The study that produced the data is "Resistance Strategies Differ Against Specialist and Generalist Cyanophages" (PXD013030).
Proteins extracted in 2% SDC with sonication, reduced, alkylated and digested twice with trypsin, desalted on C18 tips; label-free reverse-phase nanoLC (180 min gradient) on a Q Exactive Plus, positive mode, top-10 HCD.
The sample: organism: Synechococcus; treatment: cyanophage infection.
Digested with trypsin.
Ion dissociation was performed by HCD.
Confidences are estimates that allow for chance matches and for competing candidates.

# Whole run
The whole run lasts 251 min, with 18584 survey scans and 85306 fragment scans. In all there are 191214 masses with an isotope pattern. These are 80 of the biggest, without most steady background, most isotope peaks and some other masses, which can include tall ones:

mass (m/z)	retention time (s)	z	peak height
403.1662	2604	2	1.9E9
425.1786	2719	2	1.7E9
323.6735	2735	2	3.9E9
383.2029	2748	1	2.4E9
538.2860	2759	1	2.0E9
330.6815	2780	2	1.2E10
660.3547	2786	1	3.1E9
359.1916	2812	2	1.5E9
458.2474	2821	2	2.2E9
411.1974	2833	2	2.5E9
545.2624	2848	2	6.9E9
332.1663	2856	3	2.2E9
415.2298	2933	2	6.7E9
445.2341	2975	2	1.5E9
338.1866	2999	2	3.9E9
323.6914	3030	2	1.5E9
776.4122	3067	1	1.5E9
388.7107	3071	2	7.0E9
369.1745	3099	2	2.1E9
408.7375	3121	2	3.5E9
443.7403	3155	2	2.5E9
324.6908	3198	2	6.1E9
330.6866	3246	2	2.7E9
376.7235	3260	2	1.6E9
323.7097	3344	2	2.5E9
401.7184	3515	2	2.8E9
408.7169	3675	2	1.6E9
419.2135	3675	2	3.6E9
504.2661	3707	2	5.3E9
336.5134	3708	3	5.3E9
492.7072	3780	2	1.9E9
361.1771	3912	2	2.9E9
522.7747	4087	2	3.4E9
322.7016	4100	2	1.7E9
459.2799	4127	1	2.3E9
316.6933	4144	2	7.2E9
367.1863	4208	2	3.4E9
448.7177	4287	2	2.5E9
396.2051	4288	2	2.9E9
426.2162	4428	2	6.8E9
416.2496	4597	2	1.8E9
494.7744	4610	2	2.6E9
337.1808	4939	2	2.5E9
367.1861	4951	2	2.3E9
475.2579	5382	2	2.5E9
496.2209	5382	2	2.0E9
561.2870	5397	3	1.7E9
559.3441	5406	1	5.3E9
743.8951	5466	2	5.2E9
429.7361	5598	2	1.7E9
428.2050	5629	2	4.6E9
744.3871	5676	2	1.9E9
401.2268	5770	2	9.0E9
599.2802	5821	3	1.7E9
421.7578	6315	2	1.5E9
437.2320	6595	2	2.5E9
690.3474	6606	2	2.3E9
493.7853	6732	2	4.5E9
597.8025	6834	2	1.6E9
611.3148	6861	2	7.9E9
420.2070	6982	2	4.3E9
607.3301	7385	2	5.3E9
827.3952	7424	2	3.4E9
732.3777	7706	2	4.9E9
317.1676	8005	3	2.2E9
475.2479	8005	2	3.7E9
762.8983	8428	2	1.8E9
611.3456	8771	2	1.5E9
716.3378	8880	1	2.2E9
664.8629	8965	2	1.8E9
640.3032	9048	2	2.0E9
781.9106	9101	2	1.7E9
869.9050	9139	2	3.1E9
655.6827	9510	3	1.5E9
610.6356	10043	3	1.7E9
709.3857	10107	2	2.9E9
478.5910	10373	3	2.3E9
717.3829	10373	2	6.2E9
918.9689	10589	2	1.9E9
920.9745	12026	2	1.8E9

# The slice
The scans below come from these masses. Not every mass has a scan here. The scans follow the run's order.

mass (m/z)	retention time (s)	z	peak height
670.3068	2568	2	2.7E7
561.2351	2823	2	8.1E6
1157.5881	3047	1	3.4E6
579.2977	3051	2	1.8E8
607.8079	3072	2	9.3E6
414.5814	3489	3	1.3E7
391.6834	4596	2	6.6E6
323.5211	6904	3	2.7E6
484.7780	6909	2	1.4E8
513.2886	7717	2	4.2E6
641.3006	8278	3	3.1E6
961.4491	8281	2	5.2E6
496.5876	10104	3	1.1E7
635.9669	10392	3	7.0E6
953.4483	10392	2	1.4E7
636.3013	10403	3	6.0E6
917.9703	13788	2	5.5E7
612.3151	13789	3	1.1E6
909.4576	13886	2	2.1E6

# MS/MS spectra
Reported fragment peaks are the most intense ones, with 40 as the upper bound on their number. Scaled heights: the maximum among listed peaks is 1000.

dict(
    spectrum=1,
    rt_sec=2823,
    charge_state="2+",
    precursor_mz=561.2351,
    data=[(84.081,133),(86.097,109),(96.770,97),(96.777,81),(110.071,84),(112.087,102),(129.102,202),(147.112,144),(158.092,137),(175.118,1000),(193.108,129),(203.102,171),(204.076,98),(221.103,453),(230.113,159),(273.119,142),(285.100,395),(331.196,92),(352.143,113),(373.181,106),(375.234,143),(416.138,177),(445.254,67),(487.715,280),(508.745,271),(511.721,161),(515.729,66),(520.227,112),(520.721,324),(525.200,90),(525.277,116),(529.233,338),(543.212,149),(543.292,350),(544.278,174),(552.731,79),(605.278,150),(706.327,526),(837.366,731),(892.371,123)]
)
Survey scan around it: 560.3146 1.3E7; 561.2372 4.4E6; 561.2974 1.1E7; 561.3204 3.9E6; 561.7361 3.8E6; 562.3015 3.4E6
Leading candidate: M(+15.99)HMTC(+57.02)AQAR, confident
Labelled peaks: 175.12 y1, 445.25 y4, 605.28 y5, 706.33 y6, 837.37 y7, 487.72 y8++, 285.10 b2, 416.14 b3, 158.09 y1-NH3, 221.10 b2-CH4SO, 352.14 b3-CH4SO, 529.23 precursor-CH4SO++, 110.07 H immonium, 112.09 R-NH3 immonium

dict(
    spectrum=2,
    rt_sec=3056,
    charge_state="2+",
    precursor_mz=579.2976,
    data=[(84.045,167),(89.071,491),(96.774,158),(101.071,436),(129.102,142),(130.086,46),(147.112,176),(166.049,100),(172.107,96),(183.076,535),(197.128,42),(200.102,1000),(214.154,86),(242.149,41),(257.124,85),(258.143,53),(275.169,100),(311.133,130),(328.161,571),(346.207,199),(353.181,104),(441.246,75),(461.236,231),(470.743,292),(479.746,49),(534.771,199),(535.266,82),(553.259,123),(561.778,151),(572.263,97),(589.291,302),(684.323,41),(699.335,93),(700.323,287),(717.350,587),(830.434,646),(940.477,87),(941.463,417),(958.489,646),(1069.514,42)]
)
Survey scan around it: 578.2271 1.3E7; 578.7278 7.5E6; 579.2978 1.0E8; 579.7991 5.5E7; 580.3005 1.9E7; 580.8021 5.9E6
Leading candidate: AQQIQQDAQK, confident
Labelled peaks: 147.11 y1, 275.17 y2, 346.21 y3, 461.24 y4, 589.29 y5, 717.35 y6, 830.43 y7, 958.49 y8, 479.75 y8++, 200.10 b2, 328.16 b3, 441.25 b4, 129.10 y1-H2O, 130.09 y1-NH3, 258.14 y2-NH3, 572.26 y5-NH3, 699.34 y6-H2O, 700.32 y6-NH3, 940.48 y8-H2O, 941.46 y8-NH3, 470.74 y8-H2O++, 1069.51 y9-NH3, 534.77 y9-H2O++, 535.27 y9-NH3++, 183.08 b2-NH3, 311.13 b3-NH3, 172.11 a2, 214.15 int QI-CO, 242.15 int QI, 257.12 int QQ, 84.05 Q-NH3 immonium, 101.07 Q immonium

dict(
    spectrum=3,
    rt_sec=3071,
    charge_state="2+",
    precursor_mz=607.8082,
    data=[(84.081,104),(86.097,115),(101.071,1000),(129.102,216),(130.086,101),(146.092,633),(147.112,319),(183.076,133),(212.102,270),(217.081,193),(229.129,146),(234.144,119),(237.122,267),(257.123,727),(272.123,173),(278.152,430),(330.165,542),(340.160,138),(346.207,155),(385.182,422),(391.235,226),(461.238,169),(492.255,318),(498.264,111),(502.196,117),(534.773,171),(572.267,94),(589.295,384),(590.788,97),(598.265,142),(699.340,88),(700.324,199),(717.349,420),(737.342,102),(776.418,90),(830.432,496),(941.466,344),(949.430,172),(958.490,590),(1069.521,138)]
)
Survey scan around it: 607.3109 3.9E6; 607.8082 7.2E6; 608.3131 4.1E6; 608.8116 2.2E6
Against scan 2, this peptide measures about 57.02 Da heavier. Recurring here: that scan's y1, y3, y4, y5, y6, y7 and y8. Moved by the same mass: that scan's b2 to 257.12, b3 to 385.18, b4 to 498.26.
Leading candidate: (+57.02)-AQQIQQDAQK, leaning
Labelled peaks: 147.11 y1, 346.21 y3, 461.24 y4, 589.30 y5, 717.35 y6, 830.43 y7, 958.49 y8, 257.12 b2, 385.18 b3, 498.26 b4, 129.10 y1-H2O, 130.09 y1-NH3, 572.27 y5-NH3, 699.34 y6-H2O, 700.32 y6-NH3, 941.47 y8-NH3, 1069.52 y9-NH3, 534.77 y9-H2O++, 101.07 a1, 229.13 a2, 84.08 K-NH3 immonium, 86.10 L/I immonium

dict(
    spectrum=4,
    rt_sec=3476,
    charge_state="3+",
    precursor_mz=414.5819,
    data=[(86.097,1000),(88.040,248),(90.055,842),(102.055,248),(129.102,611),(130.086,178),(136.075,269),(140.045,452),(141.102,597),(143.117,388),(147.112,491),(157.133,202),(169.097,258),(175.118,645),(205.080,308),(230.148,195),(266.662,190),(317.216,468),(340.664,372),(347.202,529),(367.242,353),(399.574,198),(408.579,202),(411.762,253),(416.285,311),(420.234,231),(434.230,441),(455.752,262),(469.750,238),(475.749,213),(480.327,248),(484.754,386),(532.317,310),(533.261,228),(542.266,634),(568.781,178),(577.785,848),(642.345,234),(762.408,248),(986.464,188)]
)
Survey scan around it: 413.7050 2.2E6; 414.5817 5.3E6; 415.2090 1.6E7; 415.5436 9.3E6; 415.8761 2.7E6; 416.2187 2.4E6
Leading candidate: RPLITEK(+57.02)ATR, leaning
Labelled peaks: 175.12 y1, 347.20 y3, 532.32 y4, 266.66 y4++, 762.41 y6, 367.24 b3, 480.33 b4, 408.58 precursor-H2O+++, 86.10 L/I immonium, 102.06 E immonium

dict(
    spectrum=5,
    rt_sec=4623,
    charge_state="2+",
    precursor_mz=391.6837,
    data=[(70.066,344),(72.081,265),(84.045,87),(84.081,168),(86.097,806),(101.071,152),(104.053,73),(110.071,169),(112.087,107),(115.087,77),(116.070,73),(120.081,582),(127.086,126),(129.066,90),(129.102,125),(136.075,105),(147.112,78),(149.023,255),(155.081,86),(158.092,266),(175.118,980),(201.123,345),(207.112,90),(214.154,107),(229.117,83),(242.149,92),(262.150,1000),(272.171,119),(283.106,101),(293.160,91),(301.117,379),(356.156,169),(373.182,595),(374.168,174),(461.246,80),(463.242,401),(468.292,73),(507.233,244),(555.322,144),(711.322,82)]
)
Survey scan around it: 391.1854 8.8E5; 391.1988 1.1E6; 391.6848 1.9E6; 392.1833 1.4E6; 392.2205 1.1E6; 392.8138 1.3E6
Leading candidate: AGFSNMR, fairly confident
Labelled peaks: 175.12 y1, 507.23 y4, 711.32 y6, 129.07 b2, 158.09 y1-NH3, 101.07 a2, 104.05 M immonium, 112.09 R-NH3 immonium, 120.08 F immonium

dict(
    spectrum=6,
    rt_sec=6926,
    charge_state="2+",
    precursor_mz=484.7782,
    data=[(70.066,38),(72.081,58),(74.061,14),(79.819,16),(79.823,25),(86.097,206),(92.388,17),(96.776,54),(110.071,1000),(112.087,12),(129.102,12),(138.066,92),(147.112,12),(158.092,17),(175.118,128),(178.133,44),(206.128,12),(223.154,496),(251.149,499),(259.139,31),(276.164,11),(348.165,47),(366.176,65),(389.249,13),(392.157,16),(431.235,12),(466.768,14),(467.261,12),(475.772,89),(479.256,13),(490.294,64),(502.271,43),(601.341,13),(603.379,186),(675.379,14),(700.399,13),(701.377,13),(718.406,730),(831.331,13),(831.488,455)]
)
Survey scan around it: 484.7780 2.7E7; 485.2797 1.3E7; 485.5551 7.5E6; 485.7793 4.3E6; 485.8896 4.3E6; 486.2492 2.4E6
Leading candidate: HLDLTLTR, confident
Labelled peaks: 175.12 y1, 276.16 y2, 389.25 y3, 490.29 y4, 603.38 y5, 718.41 y6, 831.49 y7, 251.15 b2, 366.18 b3, 479.26 b4, 158.09 y1-NH3, 259.14 y2-NH3, 700.40 y6-H2O, 701.38 y6-NH3, 348.17 b3-H2O, 675.38 b6-H2O, 223.15 a2, 475.77 precursor-H2O++, 74.06 T immonium, 86.10 L/I immonium, 110.07 H immonium, 112.09 R-NH3 immonium

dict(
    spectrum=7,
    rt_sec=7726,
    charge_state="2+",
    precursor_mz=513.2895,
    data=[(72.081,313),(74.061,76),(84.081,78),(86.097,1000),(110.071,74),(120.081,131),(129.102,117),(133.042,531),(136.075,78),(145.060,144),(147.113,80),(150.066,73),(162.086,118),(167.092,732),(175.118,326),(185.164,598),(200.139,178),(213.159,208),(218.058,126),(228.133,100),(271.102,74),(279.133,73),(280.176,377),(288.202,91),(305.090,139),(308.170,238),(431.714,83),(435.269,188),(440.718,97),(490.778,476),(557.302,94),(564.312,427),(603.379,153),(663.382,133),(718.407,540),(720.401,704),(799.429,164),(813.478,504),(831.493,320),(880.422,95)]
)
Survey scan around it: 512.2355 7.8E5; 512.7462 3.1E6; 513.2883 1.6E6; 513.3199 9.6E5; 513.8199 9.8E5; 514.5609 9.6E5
Relative to scan 6, this peptide measures about 57.02 Da heavier. Recurring here: scan 6's y1, y5, y6 and y7. Moved by the same mass: scan 6's b2 to 308.17.
Leading candidate: H(+57.02)LDLTLTR, leaning; (+57.02)-HLDLTLTR, doubtful
Labelled peaks (top candidate): 175.12 y1, 603.38 y5, 718.41 y6, 831.49 y7, 308.17 b2, 813.48 y7-H2O, 167.09 a1, 280.18 a2, 74.06 T immonium, 86.10 L/I immonium, 110.07 H immonium

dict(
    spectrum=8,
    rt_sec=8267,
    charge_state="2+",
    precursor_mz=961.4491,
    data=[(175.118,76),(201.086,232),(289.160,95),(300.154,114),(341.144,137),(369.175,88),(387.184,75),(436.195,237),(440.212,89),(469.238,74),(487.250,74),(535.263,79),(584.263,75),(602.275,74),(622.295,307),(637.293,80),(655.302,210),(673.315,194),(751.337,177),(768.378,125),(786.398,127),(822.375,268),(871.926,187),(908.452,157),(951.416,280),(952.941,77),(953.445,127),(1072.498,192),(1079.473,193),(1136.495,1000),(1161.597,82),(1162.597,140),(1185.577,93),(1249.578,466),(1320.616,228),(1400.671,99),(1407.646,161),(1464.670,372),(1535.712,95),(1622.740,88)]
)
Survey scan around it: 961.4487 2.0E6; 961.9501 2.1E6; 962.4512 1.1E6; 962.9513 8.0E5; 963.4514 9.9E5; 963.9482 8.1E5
Leading candidate: AEVSAGSALGQEAESVM(+15.99)NR, confident
Labelled peaks: 175.12 y1, 289.16 y2, 436.20 y3, 535.26 y4, 622.30 y5, 751.34 y6, 822.38 y7, 951.42 y8, 1079.47 y9, 1136.50 y10, 1249.58 y11, 1320.62 y12, 1407.65 y13, 1464.67 y14, 1535.71 y15, 1622.74 y16, 201.09 b2, 300.15 b3, 387.18 b4, 602.28 b7, 673.32 b8, 786.40 b9, 1072.50 y10-CH4SO, 1185.58 y11-CH4SO, 1400.67 y14-CH4SO, 369.18 b4-H2O, 440.21 b5-H2O, 584.26 b7-H2O, 655.30 b8-H2O, 768.38 b9-H2O

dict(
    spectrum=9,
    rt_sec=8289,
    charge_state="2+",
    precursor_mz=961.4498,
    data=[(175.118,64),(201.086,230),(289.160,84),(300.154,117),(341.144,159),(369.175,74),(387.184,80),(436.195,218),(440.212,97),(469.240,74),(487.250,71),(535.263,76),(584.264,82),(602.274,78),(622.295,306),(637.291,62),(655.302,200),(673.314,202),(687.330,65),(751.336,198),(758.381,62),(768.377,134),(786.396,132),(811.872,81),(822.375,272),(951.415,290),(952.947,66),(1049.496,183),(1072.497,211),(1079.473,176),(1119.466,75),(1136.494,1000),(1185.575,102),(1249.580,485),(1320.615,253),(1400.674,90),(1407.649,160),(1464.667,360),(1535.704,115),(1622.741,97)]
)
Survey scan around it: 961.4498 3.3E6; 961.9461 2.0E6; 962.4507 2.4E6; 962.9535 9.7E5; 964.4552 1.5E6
Same precursor as scan 8 and at about the same time. Recurring here: scan 8's y9, y10, y11, y12, y13, y14, y15 and y16.
Leading candidate: AEVSAGSALGQEAESVM(+15.99)NR, confident
Labelled peaks: 175.12 y1, 289.16 y2, 436.20 y3, 535.26 y4, 622.30 y5, 751.34 y6, 822.38 y7, 951.42 y8, 1079.47 y9, 1136.49 y10, 1249.58 y11, 1320.62 y12, 1407.65 y13, 1464.67 y14, 1535.70 y15, 1622.74 y16, 811.87 y16++, 201.09 b2, 300.15 b3, 387.18 b4, 602.27 b7, 673.31 b8, 786.40 b9, 758.38 y7-CH4SO, 1072.50 y10-CH4SO, 1119.47 y10-NH3, 1185.58 y11-CH4SO, 1400.67 y14-CH4SO, 369.18 b4-H2O, 440.21 b5-H2O, 584.26 b7-H2O, 655.30 b8-H2O

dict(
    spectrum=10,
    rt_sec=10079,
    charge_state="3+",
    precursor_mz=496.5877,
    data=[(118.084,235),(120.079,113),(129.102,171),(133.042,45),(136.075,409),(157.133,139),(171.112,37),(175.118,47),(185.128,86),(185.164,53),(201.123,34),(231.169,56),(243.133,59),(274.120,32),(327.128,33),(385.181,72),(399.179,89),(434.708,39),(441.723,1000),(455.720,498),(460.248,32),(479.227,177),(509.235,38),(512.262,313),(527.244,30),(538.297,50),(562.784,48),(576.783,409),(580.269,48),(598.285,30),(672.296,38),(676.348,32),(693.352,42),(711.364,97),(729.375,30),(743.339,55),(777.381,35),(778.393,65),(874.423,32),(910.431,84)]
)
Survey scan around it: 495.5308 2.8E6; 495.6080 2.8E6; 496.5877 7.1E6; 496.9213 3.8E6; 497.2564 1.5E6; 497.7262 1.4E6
Leading candidate: no reliable match

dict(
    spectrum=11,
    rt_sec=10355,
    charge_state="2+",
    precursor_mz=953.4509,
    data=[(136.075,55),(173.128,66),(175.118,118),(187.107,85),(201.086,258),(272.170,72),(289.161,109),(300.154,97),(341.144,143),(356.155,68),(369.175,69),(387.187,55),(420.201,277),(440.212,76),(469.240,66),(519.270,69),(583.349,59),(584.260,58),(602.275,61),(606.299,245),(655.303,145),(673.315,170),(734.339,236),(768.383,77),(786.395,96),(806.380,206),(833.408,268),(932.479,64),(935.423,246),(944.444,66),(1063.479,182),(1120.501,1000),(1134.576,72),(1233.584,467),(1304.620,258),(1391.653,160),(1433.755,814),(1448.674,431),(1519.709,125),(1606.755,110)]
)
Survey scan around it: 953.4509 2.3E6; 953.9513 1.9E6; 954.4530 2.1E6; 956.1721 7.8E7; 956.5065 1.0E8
Relative to scan 8, this peptide measures about 16.00 Da lighter. Shared peaks include that scan's b2, b3, b4, b7, b8, b9, y1 and y2. Moved by the same mass: that scan's y3 to 420.20, y4 to 519.27, y5 to 606.30, y7 to 806.38, y8 to 935.42.
Leading candidate: AEVSAGSALGQEAESVMNR, confident
Labelled peaks: 175.12 y1, 289.16 y2, 420.20 y3, 519.27 y4, 606.30 y5, 806.38 y7, 935.42 y8, 1063.48 y9, 1120.50 y10, 1233.58 y11, 1304.62 y12, 1391.65 y13, 1448.67 y14, 1519.71 y15, 1606.76 y16, 201.09 b2, 300.15 b3, 387.19 b4, 602.28 b7, 673.32 b8, 786.40 b9, 369.18 b4-H2O, 440.21 b5-H2O, 584.26 b7-H2O, 655.30 b8-H2O, 768.38 b9-H2O, 944.44 precursor-H2O++, 187.11 int VS

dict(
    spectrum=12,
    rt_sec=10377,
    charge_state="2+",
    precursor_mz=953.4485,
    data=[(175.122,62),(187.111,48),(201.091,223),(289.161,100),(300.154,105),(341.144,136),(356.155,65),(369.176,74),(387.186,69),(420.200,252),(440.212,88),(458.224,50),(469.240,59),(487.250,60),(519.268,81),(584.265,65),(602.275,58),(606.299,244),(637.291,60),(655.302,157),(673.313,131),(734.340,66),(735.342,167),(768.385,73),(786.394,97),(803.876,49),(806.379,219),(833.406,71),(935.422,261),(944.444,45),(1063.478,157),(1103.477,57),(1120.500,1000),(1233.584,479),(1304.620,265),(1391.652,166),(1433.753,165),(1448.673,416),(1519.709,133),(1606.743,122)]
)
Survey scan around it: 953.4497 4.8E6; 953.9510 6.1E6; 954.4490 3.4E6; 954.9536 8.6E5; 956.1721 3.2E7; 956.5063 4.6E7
The same precursor as scan 11 and at about the same time. The peaks in common include scan 11's y9, y10, y11, y12, y13, y14, y15 and y16.
Leading candidate: AEVSAGSALGQEAESVMNR, confident
Labelled peaks: 289.16 y2, 420.20 y3, 519.27 y4, 606.30 y5, 735.34 y6, 806.38 y7, 935.42 y8, 1063.48 y9, 1120.50 y10, 1233.58 y11, 1304.62 y12, 1391.65 y13, 1448.67 y14, 1519.71 y15, 1606.74 y16, 803.88 y16++, 300.15 b3, 387.19 b4, 458.22 b5, 602.28 b7, 673.31 b8, 786.39 b9, 1103.48 y10-NH3, 369.18 b4-H2O, 440.21 b5-H2O, 584.27 b7-H2O, 655.30 b8-H2O, 768.39 b9-H2O, 944.44 precursor-H2O++

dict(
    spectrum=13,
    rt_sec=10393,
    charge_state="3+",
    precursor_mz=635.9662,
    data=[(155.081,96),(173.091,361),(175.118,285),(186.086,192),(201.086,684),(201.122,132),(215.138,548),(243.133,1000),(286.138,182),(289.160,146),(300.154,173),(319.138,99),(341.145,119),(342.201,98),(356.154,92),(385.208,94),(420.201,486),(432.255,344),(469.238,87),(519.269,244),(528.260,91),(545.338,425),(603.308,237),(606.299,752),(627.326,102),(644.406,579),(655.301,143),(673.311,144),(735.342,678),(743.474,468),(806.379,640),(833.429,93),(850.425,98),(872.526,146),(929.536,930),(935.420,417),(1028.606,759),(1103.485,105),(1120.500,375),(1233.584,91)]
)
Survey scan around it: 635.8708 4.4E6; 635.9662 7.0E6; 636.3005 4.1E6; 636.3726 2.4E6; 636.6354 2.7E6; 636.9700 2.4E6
Same neutral mass as scan 12, in a different charge state and at about the same time. Shared peaks include that scan's y3, y4, y5, y6, y7, y8, y10 and y11.
Leading candidate: AEVSAGSALGQEAESVMNR, confident
Labelled peaks: 175.12 y1, 289.16 y2, 420.20 y3, 519.27 y4, 606.30 y5, 735.34 y6, 806.38 y7, 935.42 y8, 1120.50 y10, 1233.58 y11, 201.09 b2, 300.15 b3, 673.31 b8, 655.30 b8-H2O, 173.09 a2, 186.09 int GQ

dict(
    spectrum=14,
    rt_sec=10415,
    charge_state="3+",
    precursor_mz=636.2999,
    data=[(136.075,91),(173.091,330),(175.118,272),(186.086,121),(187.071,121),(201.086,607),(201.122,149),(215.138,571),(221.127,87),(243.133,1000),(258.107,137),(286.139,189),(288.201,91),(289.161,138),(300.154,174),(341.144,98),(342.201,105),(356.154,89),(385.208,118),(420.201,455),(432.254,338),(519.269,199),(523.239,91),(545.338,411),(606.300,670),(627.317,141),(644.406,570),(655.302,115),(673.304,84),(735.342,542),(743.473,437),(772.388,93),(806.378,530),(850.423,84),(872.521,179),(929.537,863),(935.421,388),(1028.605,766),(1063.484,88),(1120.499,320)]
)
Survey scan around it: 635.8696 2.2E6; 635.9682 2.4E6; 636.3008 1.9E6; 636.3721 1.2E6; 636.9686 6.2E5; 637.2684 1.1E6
Leading candidate: AEVSAGSALGQEAESVMNR at M+1, confident
Labelled peaks: 175.12 y1, 289.16 y2, 420.20 y3, 519.27 y4, 606.30 y5, 735.34 y6, 806.38 y7, 935.42 y8, 1063.48 y9, 1120.50 y10, 201.09 b2, 300.15 b3, 523.24 y9-H2O++, 655.30 b8-H2O, 173.09 a2, 186.09 int GQ, 258.11 int QE

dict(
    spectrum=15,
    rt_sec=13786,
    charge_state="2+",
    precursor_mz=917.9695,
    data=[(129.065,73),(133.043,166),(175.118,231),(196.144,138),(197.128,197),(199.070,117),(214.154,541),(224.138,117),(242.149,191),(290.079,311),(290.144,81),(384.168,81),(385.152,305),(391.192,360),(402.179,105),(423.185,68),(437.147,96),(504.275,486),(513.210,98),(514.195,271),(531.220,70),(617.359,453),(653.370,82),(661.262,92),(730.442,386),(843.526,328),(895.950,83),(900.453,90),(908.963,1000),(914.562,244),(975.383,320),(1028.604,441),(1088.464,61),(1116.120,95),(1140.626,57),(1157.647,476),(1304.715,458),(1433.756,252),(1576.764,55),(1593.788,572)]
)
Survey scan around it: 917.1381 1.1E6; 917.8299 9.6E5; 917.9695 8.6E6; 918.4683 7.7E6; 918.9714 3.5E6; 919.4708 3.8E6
Leading candidate: QIC(+57.02)EFENALLLLTDR, confident
Labelled peaks: 175.12 y1, 290.14 y2, 391.19 y3, 504.28 y4, 617.36 y5, 730.44 y6, 843.53 y7, 914.56 y8, 1028.60 y9, 1157.65 y10, 1304.72 y11, 1433.76 y12, 1593.79 y13, 242.15 b2, 402.18 b3, 531.22 b4, 1140.63 y10-NH3, 1576.76 y13-NH3, 224.14 b2-H2O, 384.17 b3-H2O, 385.15 b3-NH3, 513.21 b4-H2O, 514.20 b4-NH3, 661.26 b5-NH3, 975.38 b8-NH3, 1088.46 b9-NH3, 214.15 a2, 908.96 precursor-H2O++, 290.08 int C(+57.02)E, 437.15 int C(+57.02)EF, 133.04 C(cam) immonium

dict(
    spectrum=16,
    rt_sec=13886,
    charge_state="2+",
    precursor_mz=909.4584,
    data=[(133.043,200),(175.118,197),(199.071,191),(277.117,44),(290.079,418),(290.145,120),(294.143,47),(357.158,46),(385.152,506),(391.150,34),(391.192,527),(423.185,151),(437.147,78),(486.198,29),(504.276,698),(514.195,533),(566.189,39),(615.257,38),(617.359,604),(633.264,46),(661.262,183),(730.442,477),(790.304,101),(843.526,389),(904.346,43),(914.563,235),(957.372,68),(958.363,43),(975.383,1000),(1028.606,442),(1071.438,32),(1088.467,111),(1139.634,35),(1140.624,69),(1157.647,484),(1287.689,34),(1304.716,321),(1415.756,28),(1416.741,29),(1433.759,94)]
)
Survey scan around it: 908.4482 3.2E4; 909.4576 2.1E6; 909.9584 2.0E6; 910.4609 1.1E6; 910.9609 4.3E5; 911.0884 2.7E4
Compared with scan 15, the neutral mass is about 17.02 Da lighter. Recurring here: scan 15's y5, y6, y7, y8, y9, y10, y11 and y12. Shifted by that mass: scan 15's b3 to 385.15, b4 to 514.20.
Leading candidate: (-17.03)-QIC(+57.02)EFENALLLLTDR, confident
Labelled peaks: 175.12 y1, 290.15 y2, 391.19 y3, 504.28 y4, 617.36 y5, 730.44 y6, 843.53 y7, 914.56 y8, 1028.61 y9, 1157.65 y10, 1304.72 y11, 1433.76 y12, 385.15 b3, 514.20 b4, 661.26 b5, 790.30 b6, 904.35 b7, 975.38 b8, 1088.47 b9, 1139.63 y10-H2O, 1140.62 y10-NH3, 1287.69 y11-NH3, 1415.76 y12-H2O, 1416.74 y12-NH3, 957.37 b8-H2O, 958.36 b8-NH3, 1071.44 b9-NH3, 357.16 a3, 486.20 a4, 633.26 a5, 277.12 int EF, 290.08 int C(+57.02)E, 437.15 int C(+57.02)EF, 566.19 int C(+57.02)EFE, 133.04 C(cam) immonium

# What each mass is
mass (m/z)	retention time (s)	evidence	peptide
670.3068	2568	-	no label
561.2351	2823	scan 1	M(+15.99)HMTC(+57.02)AQAR
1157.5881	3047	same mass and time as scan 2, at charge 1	AQQIQQDAQK
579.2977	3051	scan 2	AQQIQQDAQK
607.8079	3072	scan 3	(+57.02)-AQQIQQDAQK (uncertain)
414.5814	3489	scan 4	RPLITEK(+57.02)ATR (uncertain)
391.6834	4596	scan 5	AGFSNMR
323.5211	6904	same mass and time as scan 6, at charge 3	HLDLTLTR
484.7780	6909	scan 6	HLDLTLTR
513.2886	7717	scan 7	H(+57.02)LDLTLTR (site uncertain)
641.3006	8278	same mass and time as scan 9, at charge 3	AEVSAGSALGQEAESVM(+15.99)NR
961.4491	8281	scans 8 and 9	AEVSAGSALGQEAESVM(+15.99)NR
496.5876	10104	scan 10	no label
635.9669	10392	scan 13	AEVSAGSALGQEAESVMNR
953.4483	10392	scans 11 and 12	AEVSAGSALGQEAESVMNR
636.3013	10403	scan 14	AEVSAGSALGQEAESVMNR at M+1
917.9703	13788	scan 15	QIC(+57.02)EFENALLLLTDR
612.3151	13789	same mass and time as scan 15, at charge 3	QIC(+57.02)EFENALLLLTDR
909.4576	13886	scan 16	(-17.03)-QIC(+57.02)EFENALLLLTDR